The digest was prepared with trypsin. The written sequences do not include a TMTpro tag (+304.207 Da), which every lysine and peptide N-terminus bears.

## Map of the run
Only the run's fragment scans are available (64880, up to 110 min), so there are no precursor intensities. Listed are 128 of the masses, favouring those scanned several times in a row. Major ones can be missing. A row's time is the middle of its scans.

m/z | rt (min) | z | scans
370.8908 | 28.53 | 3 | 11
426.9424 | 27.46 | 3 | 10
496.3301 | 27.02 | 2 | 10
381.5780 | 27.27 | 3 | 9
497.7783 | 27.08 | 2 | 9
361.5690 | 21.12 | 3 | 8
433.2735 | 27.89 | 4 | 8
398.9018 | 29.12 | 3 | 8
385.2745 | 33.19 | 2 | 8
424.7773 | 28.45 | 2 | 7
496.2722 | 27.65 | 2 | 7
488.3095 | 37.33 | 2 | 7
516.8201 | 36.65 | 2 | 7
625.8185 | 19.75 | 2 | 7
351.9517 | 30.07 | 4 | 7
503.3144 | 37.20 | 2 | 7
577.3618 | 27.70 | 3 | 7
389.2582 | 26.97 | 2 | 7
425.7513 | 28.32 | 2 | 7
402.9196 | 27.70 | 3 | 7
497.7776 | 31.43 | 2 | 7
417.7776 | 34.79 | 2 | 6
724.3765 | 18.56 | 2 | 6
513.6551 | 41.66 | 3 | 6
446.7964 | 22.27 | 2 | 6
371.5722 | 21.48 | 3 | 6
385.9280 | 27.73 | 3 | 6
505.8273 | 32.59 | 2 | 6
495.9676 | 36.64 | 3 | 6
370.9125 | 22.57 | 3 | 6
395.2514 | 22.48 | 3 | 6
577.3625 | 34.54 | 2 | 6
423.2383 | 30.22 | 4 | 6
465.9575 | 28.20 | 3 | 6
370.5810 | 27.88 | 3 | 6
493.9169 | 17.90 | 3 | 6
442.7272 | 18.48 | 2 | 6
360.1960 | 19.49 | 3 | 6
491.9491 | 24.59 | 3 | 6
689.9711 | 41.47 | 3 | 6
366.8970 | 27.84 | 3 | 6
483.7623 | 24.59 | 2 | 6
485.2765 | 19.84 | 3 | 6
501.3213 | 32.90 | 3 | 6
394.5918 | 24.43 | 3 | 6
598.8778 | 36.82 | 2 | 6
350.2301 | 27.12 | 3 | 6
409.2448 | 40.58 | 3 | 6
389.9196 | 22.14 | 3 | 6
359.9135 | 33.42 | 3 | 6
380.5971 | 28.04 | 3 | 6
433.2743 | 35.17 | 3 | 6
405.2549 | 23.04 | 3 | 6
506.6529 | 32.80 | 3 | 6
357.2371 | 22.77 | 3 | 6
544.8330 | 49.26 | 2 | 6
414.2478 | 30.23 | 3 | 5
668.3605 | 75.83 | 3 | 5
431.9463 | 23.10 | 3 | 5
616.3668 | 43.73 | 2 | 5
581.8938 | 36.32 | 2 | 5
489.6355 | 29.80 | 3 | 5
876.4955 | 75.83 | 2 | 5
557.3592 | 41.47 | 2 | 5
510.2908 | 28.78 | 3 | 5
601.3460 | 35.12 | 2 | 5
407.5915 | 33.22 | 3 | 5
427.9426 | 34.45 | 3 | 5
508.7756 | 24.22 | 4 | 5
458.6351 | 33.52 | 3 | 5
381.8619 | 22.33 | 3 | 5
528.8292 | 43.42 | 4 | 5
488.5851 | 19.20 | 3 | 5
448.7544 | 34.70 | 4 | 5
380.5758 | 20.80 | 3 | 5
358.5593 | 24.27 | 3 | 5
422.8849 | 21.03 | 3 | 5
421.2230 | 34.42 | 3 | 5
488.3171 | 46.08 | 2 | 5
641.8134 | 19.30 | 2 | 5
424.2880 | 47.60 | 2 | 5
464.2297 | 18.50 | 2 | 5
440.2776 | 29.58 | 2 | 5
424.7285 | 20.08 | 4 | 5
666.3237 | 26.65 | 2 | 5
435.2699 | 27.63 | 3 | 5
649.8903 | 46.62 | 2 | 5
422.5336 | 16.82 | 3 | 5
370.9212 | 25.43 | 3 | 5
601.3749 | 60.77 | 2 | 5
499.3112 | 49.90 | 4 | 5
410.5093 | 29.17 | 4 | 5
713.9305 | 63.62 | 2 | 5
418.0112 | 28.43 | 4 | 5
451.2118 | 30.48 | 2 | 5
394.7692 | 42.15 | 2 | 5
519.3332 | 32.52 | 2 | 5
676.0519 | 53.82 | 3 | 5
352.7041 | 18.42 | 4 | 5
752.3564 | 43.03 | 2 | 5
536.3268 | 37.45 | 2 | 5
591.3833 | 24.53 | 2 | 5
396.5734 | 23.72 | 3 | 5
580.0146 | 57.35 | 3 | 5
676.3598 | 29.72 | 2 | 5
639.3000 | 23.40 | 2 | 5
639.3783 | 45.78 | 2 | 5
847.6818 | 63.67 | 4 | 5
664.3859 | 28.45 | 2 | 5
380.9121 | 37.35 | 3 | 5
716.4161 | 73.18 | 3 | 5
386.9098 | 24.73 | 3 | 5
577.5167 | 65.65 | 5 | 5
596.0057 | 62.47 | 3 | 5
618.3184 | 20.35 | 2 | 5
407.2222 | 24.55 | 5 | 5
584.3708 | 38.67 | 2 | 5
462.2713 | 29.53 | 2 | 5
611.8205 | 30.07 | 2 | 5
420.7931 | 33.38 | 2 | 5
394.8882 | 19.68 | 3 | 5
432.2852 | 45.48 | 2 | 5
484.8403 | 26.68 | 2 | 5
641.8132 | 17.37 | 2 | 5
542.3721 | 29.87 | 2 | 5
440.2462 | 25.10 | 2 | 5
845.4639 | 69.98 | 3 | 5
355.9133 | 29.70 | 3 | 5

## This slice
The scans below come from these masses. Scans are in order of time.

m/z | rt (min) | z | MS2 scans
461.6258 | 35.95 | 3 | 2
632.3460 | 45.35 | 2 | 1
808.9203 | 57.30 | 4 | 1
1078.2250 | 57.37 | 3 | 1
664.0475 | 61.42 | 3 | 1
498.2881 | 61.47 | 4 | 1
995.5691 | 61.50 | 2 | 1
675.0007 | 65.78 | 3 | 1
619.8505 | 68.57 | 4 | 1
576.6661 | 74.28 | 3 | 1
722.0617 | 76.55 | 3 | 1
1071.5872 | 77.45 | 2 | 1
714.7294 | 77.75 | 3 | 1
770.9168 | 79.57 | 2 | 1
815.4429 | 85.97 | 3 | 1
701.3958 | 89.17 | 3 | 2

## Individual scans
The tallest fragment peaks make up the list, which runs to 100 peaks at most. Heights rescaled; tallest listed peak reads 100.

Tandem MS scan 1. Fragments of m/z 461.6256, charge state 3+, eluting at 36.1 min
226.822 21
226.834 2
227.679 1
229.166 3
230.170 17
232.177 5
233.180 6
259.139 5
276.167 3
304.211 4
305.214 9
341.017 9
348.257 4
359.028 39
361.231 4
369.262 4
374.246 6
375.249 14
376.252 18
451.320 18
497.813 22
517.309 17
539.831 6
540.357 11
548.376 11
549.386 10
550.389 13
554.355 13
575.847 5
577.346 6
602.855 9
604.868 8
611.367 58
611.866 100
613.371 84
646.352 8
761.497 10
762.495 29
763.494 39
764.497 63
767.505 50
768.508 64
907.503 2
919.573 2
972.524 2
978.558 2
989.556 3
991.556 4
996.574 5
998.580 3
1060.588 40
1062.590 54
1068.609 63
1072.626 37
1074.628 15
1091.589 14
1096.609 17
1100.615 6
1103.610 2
Candidate: KEAGLTR (confidence 0.90)
Annotated peaks: 259.139 (y2-17) | 276.167 (y2) | 305.214 (whole tag) | 369.262 (b1^2) | 497.813 (b4^2) | 517.309 (y5) | 554.355 (b5^2) | 646.352 (y6)

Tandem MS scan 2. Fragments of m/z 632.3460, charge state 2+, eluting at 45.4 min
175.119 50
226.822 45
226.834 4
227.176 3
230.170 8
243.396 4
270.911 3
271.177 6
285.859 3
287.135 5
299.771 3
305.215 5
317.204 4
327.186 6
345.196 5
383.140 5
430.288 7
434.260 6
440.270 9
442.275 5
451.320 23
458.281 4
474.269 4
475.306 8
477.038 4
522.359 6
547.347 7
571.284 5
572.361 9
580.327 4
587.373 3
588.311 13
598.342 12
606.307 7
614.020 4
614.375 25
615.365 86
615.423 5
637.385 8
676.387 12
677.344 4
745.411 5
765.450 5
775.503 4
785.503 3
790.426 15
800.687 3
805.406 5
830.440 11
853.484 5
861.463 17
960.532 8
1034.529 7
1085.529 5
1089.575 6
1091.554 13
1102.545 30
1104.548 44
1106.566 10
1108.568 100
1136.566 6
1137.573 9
Candidate: ELENAVER (confidence 0.99)
Annotated peaks: 175.119 (y1) | 287.135 (y2-17) | 305.215 (whole tag) | 434.260 (b1) | 474.269 (y4) | 547.347 (b2) | 571.284 (y5-17) | 588.311 (y5) | 676.387 (b3) | 790.426 (b4) | 830.440 (y7) | 861.463 (b5) | 960.532 (b6) | 1089.575 (b7)

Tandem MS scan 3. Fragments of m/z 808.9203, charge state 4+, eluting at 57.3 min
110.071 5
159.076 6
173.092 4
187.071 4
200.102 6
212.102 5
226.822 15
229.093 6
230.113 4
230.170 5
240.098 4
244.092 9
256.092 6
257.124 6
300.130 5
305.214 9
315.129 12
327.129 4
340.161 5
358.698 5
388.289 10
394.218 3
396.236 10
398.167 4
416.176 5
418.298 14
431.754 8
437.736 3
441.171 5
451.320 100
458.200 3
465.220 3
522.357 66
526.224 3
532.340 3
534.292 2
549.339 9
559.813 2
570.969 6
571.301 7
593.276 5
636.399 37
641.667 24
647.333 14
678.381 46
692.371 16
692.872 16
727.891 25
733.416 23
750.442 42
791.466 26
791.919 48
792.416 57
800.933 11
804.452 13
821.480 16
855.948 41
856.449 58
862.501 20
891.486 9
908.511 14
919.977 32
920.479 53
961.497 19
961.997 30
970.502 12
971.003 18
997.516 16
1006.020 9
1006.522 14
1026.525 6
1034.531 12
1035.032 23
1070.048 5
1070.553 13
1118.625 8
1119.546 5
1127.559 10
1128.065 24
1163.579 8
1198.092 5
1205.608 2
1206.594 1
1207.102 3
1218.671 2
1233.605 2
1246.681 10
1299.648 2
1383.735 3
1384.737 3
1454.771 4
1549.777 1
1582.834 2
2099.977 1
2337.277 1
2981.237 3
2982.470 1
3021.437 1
Candidate: LMEIAQQQHAQQQTAGADASANNAK (confidence 0.99)
Annotated peaks: 110.071 (imm. H) | 159.076 (internal AS) | 173.092 (internal TA) | 187.071 (internal AD) | 200.102 (internal AQ) | 212.102 (internal QT-18) | 229.093 (internal NN) | 230.113 (internal QT) | 244.092 (internal GAD) | 257.124 (internal QQ) | 300.130 (internal ANN) | 305.214 (whole tag) | 315.129 (internal AGAD) | 418.298 (b1) | 451.320 (y1) | 465.220 (internal QQHA) | 522.357 (y2) | 549.339 (b2) | 636.399 (y3) | 647.333 (y11^2) | 678.381 (b3) | 692.371 (b9^2) | 692.872 (b9^2 iso1) | 727.891 (b10^2) | 733.416 (y4-17) | 750.442 (y4) | 791.466 (b4) | 791.919 (b11^2) | 792.416 (b11^2 iso1) | 804.452 (y5-17) | 821.480 (y5) | 855.948 (b12^2) | 856.449 (b12^2 iso1) | 862.501 (b5) | 891.486 (y6-17) | 908.511 (y6) | 919.977 (b13^2) | 920.479 (b13^2 iso1) | 961.497 (b14-18^2) | 961.997 (b14-17^2) | 970.502 (b14^2) | 971.003 (b14^2 iso1) | 1006.020 (b15^2) | 1006.522 (b15^2 iso1) | 1034.531 (b16^2) | 1035.032 (b16^2 iso1) | 1070.048 (b17^2) | 1118.625 (b7) | 1127.559 (b18^2) | 1128.065 (b18^2 iso1) | 1198.092 (b20-17^2) | 1205.608 (y10-17) | 1206.594 (b20^2) | 1207.102 (b20^2 iso1) | 1233.605 (b21-17^2) | 1246.681 (b8) | 1383.735 (b9) | 1384.737 (b9 iso1) | 1454.771 (b10) | 1582.834 (b11)

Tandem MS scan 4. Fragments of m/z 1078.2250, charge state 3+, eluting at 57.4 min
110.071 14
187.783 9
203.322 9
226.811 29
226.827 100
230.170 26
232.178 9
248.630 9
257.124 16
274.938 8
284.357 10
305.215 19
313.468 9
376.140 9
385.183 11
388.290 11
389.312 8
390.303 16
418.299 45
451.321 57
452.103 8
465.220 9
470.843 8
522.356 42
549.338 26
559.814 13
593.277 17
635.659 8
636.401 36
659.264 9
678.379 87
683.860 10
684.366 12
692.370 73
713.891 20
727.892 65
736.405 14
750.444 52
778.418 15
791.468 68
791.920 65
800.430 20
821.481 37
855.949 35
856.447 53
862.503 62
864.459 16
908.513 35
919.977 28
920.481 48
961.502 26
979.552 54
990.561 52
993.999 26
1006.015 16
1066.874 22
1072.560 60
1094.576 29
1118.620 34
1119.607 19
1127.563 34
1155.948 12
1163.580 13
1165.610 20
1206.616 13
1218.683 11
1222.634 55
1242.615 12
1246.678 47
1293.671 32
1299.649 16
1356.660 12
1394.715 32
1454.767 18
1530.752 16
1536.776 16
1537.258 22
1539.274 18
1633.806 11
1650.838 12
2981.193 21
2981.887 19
The same neutral mass as scan 3, at another charge and at about the same time. The peaks in common include scan 3's b15^2, b18^2, y1, y2, y3, y4, y5 and y6.
Candidate: LMEIAQQQHAQQQTAGADASANNAK (confidence 0.99)
Annotated peaks: 110.071 (imm. H) | 257.124 (internal QQ) | 305.215 (whole tag) | 385.183 (internal QQQ) | 390.303 (a1) | 418.299 (b1) | 451.321 (y1) | 465.220 (internal QQHA) | 522.356 (y2) | 549.338 (b2) | 636.401 (y3) | 678.379 (b3) | 683.860 (b9-17^2) | 684.366 (b9-17^2 iso1) | 692.370 (b9^2) | 727.892 (b10^2) | 750.444 (y4) | 791.468 (b4) | 791.920 (b11^2) | 821.481 (y5) | 855.949 (b12^2) | 856.447 (b12^2 iso1) | 862.503 (b5) | 908.513 (y6) | 919.977 (b13^2) | 920.481 (b13^2 iso1) | 961.502 (b14-18^2) | 979.552 (y7) | 990.561 (b6) | 993.999 (y17^2) | 1006.015 (b15^2) | 1094.576 (y8) | 1118.620 (b7) | 1127.563 (b18^2) | 1165.610 (y9) | 1218.683 (a8) | 1222.634 (y10) | 1246.678 (b8) | 1293.671 (y11) | 1394.715 (y12) | 1454.767 (b10) | 1633.806 (y14-17) | 1650.838 (y14)

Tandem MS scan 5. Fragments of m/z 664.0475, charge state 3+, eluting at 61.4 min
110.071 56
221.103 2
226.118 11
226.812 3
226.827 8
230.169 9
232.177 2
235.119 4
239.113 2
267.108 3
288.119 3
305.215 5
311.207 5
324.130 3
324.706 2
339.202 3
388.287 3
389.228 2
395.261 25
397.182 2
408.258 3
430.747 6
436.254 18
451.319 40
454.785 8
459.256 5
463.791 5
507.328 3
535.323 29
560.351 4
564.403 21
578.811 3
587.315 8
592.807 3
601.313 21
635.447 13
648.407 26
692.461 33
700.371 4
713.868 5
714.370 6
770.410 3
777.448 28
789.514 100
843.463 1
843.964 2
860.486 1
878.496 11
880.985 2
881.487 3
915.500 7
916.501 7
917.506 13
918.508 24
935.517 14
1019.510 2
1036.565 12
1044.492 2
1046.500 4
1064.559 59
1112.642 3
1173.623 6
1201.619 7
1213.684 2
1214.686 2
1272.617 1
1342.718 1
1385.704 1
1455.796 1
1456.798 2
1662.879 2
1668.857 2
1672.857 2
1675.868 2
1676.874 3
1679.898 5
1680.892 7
Candidate: MVLETGEHPGALK (confidence 0.99)
Annotated peaks: 110.071 (imm. H) | 226.118 (internal PGA) | 235.119 (internal HP) | 239.113 (internal EH-28) | 267.108 (internal EH) | 288.119 (internal ETG) | 305.215 (whole tag) | 324.130 (internal GEH) | 339.202 (internal PGAL) | 395.261 (y5^2) | 408.258 (a1) | 436.254 (b1) | 451.319 (y1) | 463.791 (y6^2) | 507.328 (a2) | 535.323 (b2) | 564.403 (y2) | 601.313 (b8^2) | 648.407 (b3) | 692.461 (y4) | 713.868 (b11^2) | 714.370 (b11^2 iso1) | 770.410 (b12^2) | 777.448 (b4) | 789.514 (y5) | 860.486 (b5-18) | 878.496 (b5) | 917.506 (b6-18) | 935.517 (b6) | 1036.565 (a7) | 1064.559 (b7) | 1112.642 (y8) | 1173.623 (a8) | 1201.619 (b8) | 1213.684 (y9) | 1214.686 (y9 iso1) | 1342.718 (y10)

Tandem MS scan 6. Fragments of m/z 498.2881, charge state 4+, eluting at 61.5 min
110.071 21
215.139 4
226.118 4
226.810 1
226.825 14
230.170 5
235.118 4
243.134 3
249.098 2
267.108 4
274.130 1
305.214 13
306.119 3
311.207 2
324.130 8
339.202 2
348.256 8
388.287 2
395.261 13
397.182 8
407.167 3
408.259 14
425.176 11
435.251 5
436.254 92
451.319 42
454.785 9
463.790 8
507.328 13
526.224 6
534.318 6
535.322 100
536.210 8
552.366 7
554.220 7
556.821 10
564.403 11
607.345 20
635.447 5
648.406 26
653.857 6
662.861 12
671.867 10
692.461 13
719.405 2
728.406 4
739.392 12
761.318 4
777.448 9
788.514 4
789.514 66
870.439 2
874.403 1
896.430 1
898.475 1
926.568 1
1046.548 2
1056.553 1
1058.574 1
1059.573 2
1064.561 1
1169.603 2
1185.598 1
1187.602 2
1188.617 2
The same neutral mass as scan 5, in a different charge state and at about the same time. The peaks in common include that scan's b4, b7, y1, y2, y4, y5, y5^2 and y6^2.
Candidate: MVLETGEHPGALK (confidence 0.99)
Annotated peaks: 110.071 (imm. H) | 215.139 (internal LE-28) | 226.118 (internal PGA) | 235.118 (internal HP) | 243.134 (internal LE) | 249.098 (internal EH-18) | 267.108 (internal EH) | 305.214 (whole tag) | 306.119 (internal GEH-18) | 324.130 (internal GEH) | 339.202 (internal PGAL) | 395.261 (y5^2) | 408.259 (a1) | 425.176 (internal TGEH) | 436.254 (b1) | 451.319 (y1) | 463.790 (y6^2) | 507.328 (a2) | 535.322 (b2) | 556.821 (y8^2) | 564.403 (y2) | 607.345 (y9^2) | 648.406 (b3) | 662.861 (y10-18^2) | 671.867 (y10^2) | 692.461 (y4) | 719.405 (y11-18^2) | 728.406 (y11^2) | 777.448 (b4) | 789.514 (y5) | 926.568 (y6) | 1046.548 (b7-18) | 1064.561 (b7)

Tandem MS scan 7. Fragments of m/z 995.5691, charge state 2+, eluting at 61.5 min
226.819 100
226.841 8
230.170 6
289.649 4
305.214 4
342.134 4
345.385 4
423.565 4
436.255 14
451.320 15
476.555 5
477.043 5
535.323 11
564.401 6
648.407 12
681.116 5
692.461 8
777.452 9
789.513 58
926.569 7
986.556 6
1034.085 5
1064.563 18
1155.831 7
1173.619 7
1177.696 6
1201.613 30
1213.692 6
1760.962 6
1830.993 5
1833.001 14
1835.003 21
The same neutral mass as scan 6, in a different charge state and at about the same time. Recurring here: scan 6's b3, b4, b7, y1, y2, y4, y5 and y6.
Candidate: MVLETGEHPGALK (confidence 0.99)
Annotated peaks: 305.214 (whole tag) | 436.255 (b1) | 451.320 (y1) | 535.323 (b2) | 564.401 (y2) | 648.407 (b3) | 692.461 (y4) | 777.452 (b4) | 789.513 (y5) | 926.569 (y6) | 986.556 (precursor-18^2) | 1064.563 (b7) | 1173.619 (a8) | 1201.613 (b8) | 1213.692 (y9)

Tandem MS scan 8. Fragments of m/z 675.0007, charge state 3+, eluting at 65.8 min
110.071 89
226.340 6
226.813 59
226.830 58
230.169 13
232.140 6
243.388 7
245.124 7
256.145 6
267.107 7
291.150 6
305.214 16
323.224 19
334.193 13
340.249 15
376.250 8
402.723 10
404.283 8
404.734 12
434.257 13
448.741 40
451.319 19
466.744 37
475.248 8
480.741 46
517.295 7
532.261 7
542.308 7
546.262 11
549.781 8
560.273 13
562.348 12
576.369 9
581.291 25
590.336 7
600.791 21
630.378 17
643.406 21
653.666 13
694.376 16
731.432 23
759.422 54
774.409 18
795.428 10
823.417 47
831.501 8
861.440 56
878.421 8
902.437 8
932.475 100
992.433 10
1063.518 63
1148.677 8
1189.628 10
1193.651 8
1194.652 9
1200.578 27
Candidate: EM(ox)LEHMASTLAQGER (confidence 0.99)
Annotated peaks: 110.071 (imm. H) | 245.124 (y4^2) | 267.107 (internal EH) | 305.214 (whole tag) | 434.257 (b1) | 466.744 (y9^2) | 480.741 (b5^2) | 517.295 (b2-64) | 532.261 (y10^2) | 546.262 (b6^2) | 560.273 (y5) | 581.291 (b2) | 600.791 (y11^2) | 630.378 (b3-64) | 653.666 (precursor-64^3) | 694.376 (b3) | 759.422 (b4-64) | 774.409 (y7) | 823.417 (b4) | 861.440 (y8) | 932.475 (y9) | 1063.518 (y10) | 1200.578 (y11)

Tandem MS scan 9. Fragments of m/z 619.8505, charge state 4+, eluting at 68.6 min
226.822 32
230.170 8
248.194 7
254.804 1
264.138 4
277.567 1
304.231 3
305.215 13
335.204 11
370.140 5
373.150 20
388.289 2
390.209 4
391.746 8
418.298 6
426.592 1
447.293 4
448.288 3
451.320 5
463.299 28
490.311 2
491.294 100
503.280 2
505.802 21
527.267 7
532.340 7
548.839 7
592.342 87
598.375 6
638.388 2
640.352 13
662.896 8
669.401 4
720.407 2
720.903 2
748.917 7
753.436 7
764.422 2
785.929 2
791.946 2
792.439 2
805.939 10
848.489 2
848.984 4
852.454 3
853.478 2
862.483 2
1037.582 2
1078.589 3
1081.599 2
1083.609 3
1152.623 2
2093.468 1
Candidate: LMDKVEN(deam)GNIILHTNR (confidence 0.99)
Annotated peaks: 264.138 (y4^2) | 305.215 (whole tag) | 390.209 (y3) | 418.298 (b1) | 527.267 (y4) | 548.839 (b4^2) | 598.375 (b5^2) | 640.352 (y5) | 662.896 (b6^2) | 720.407 (b7^2) | 720.903 (b7^2 iso1) | 748.917 (b8^2) | 753.436 (y6) | 805.939 (b9^2) | 853.478 (b10-18^2) | 862.483 (b10^2) | 1037.582 (y9) | 1152.623 (y10)

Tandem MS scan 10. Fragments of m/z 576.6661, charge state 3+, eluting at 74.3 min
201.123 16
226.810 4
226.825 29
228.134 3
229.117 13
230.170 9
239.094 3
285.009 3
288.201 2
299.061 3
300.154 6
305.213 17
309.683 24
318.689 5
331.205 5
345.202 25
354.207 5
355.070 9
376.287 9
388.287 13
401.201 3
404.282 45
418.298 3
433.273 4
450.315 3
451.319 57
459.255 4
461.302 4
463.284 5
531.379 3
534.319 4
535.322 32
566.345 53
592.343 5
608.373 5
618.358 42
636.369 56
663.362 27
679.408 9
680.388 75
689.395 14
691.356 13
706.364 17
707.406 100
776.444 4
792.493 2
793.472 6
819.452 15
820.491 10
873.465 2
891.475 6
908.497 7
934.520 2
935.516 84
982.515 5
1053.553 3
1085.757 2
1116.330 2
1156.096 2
Candidate: VMTALDINDK (confidence 0.99)
Annotated peaks: 201.123 (internal LD-28) | 228.134 (internal IN) | 229.117 (internal LD) | 300.154 (internal ALD) | 305.213 (whole tag) | 376.287 (a1) | 401.201 (internal TALD) | 404.282 (b1) | 451.319 (y1) | 535.322 (b2) | 566.345 (y2) | 608.373 (a3) | 618.358 (b3-18) | 636.369 (b3) | 663.362 (y3-17) | 679.408 (a4) | 680.388 (y3) | 689.395 (b4-18) | 707.406 (b4) | 776.444 (y4-17) | 792.493 (a5) | 793.472 (y4) | 820.491 (b5) | 891.475 (y5-17) | 908.497 (y5) | 935.516 (b6)

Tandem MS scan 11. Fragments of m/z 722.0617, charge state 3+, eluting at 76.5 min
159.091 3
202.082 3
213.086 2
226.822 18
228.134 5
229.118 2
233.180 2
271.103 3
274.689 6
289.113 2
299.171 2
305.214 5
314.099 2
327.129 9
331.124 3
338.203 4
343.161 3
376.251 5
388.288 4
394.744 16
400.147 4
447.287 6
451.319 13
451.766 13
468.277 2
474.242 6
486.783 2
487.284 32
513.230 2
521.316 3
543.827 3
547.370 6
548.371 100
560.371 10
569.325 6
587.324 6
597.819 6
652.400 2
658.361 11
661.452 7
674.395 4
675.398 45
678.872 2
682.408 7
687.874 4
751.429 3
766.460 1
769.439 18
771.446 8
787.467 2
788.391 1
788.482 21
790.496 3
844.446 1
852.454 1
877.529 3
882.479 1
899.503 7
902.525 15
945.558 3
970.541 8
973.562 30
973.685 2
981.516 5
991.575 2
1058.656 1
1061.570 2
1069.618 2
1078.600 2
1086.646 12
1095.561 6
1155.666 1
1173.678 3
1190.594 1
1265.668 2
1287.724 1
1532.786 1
Candidate: YTISPDNVAQLAIGNQR (confidence 0.99)
Annotated peaks: 305.214 (whole tag) | 468.277 (b1) | 474.242 (y4) | 569.325 (b2) | 587.324 (y5) | 658.361 (y6) | 682.408 (b3) | 751.429 (b4-18) | 769.439 (b4) | 771.446 (y7) | 882.479 (y8-17) | 899.503 (y8) | 970.541 (y9) | 981.516 (b6) | 1069.618 (y10) | 1095.561 (b7) | 1265.668 (b9)
Probably co-isolated: AALDINAISNSEIPK, charge 3, m/z 722.09; its peaks: 447.287 (b2) | 451.319 (y1) | 548.371 (y2) | 560.371 (b3) | 661.452 (y3) | 675.398 (b4) | 788.482 (b5) | 790.496 (y4) | 877.529 (y5) | 902.525 (b6) | 973.562 (b7) | 991.575 (y6) | 1078.600 (y7) | 1086.646 (b8) | 1173.678 (b9) | 1287.724 (b10)

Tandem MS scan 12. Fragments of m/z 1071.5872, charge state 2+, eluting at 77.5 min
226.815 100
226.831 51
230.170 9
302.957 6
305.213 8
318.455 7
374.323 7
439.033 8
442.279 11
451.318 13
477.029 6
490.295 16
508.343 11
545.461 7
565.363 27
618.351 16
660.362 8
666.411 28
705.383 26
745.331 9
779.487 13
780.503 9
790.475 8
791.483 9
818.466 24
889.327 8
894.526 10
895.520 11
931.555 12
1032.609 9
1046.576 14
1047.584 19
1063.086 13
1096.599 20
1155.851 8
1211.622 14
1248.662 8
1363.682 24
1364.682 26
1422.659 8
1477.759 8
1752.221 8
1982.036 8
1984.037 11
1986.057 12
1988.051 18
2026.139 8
Candidate: GQQSIIDAMDITGGK (confidence 0.99)
Annotated peaks: 305.213 (whole tag) | 451.318 (y1) | 490.295 (b2) | 508.343 (y2) | 565.363 (y3) | 618.351 (b3) | 666.411 (y4) | 705.383 (b4) | 779.487 (y5) | 790.475 (a5) | 818.466 (b5) | 894.526 (y6) | 931.555 (b6) | 1046.576 (b7) | 1063.086 (precursor-17^2) | 1096.599 (y8) | 1211.622 (y9) | 1248.662 (b9) | 1363.682 (b10) | 1364.682 (b10 iso1)

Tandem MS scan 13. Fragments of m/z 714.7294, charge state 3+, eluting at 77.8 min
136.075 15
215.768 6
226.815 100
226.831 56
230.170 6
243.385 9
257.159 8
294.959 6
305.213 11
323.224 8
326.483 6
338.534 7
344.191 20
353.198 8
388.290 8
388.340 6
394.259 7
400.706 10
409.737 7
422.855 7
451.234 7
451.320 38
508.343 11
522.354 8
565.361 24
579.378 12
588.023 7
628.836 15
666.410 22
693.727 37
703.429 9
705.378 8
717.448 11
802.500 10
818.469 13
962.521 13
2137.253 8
Same neutral mass as scan 12, at another charge and at about the same time. The peaks in common include that scan's b4, b5, y1, y2, y3 and y4.
Candidate: GQQSIIDAMDITGGK (confidence 0.90)
Annotated peaks: 305.213 (whole tag) | 451.320 (y1) | 508.343 (y2) | 565.361 (y3) | 666.410 (y4) | 705.378 (b4) | 818.469 (b5)

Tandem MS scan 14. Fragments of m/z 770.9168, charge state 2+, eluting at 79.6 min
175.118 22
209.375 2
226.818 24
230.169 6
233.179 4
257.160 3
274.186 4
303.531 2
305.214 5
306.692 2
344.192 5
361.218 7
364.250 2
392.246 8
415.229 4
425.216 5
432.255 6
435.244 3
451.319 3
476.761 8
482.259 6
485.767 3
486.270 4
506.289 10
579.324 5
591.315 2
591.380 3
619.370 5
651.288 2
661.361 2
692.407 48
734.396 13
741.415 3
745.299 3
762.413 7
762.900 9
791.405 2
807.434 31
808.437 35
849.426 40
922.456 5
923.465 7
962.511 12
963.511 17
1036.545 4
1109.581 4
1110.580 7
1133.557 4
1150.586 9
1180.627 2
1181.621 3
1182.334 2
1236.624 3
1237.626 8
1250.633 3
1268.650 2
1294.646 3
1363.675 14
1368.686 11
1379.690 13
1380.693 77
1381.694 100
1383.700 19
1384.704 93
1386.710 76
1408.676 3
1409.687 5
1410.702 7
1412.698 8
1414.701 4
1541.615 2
Candidate: SNLDDIFASVR (confidence 0.99)
Annotated peaks: 175.118 (y1) | 257.160 (y2-17) | 274.186 (y2) | 305.214 (whole tag) | 344.192 (y3-17) | 361.218 (y3) | 364.250 (a1) | 392.246 (b1) | 415.229 (y4-17) | 432.255 (y4) | 506.289 (b2) | 579.324 (y5) | 591.380 (a3) | 619.370 (b3) | 692.407 (y6) | 734.396 (b4) | 807.434 (y7) | 849.426 (b5) | 922.456 (y8) | 962.511 (b6) | 1109.581 (b7) | 1180.627 (b8) | 1181.621 (b8 iso1) | 1250.633 (b9-17)

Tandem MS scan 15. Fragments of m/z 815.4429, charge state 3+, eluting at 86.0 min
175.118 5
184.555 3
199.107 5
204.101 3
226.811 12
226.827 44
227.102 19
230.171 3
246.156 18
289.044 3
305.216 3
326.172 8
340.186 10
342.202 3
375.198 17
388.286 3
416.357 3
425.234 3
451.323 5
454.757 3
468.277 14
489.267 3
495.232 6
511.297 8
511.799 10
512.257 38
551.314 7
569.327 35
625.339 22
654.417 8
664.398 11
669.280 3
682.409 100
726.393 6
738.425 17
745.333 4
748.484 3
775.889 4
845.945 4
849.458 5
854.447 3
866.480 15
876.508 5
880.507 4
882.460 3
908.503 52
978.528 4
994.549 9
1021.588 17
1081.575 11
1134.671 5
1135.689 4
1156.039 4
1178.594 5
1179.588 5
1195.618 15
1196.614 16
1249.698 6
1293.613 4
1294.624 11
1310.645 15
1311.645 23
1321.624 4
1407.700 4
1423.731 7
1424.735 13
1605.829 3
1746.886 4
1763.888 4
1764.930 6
Candidate: YTLPELLDNSQQLIHEAR (confidence 0.99)
Annotated peaks: 175.118 (y1) | 199.107 (internal PE-28) | 227.102 (internal PE) | 246.156 (y2) | 305.216 (whole tag) | 340.186 (internal LPE) | 342.202 (internal LLD) | 375.198 (y3) | 425.234 (y7-17^2) | 468.277 (b1) | 495.232 (y4-17) | 512.257 (y4) | 551.314 (b2-18) | 569.327 (b2) | 625.339 (y5) | 654.417 (a3) | 664.398 (b3-18) | 682.409 (b3) | 738.425 (y6) | 849.458 (y7-17) | 866.480 (y7) | 880.507 (a5) | 908.503 (b5) | 994.549 (y8) | 1021.588 (b6) | 1081.575 (y9) | 1134.671 (b7) | 1178.594 (y10-17) | 1179.588 (y10-17 iso1) | 1195.618 (y10) | 1196.614 (y10 iso1) | 1249.698 (b8) | 1293.613 (y11-17) | 1310.645 (y11) | 1423.731 (y12)

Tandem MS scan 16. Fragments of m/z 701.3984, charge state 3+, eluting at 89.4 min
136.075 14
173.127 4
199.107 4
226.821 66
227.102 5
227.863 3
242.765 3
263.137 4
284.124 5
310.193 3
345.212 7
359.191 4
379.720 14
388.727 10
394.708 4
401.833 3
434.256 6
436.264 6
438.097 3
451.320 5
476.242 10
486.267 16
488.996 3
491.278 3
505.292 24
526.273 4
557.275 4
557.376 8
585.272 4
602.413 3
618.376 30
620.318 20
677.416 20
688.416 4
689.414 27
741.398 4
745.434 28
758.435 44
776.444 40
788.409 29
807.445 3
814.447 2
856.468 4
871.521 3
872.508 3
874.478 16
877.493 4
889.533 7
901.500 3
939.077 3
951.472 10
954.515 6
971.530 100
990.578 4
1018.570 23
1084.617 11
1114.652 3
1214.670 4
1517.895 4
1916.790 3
Candidate: EALASLELPEGMGLIVR (confidence 0.99)
Annotated peaks: 199.107 (internal PE-28) | 227.102 (internal PE) | 284.124 (internal PEG) | 434.256 (b1) | 486.267 (y9^2) | 505.292 (b2) | 557.376 (y5) | 585.272 (internal PEGMGL) | 618.376 (b3) | 688.416 (y6) | 689.414 (b4) | 745.434 (y7) | 758.435 (b5-18) | 776.444 (b5) | 856.468 (y8-18) | 871.521 (b6-18) | 874.478 (y8) | 889.533 (b6) | 971.530 (y9) | 990.578 (a7) | 1018.570 (b7) | 1084.617 (y10)

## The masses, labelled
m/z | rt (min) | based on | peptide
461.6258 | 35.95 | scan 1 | KEAGLTR
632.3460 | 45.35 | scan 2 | ELENAVER
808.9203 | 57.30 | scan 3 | LMEIAQQQHAQQQTAGADASANNAK
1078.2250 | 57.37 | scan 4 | LMEIAQQQHAQQQTAGADASANNAK
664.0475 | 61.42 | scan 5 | MVLETGEHPGALK
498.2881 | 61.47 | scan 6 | MVLETGEHPGALK
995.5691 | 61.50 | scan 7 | MVLETGEHPGALK
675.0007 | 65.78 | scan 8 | EM(ox)LEHMASTLAQGER
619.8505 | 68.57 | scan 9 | LMDKVEN(deam)GNIILHTNR
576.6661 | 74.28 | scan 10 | VMTALDINDK
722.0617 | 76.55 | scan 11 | YTISPDNVAQLAIGNQR
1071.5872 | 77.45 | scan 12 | GQQSIIDAMDITGGK
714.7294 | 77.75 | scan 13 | GQQSIIDAMDITGGK
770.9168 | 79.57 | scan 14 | SNLDDIFASVR
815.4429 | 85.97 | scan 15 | YTLPELLDNSQQLIHEAR
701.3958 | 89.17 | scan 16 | EALASLELPEGMGLIVR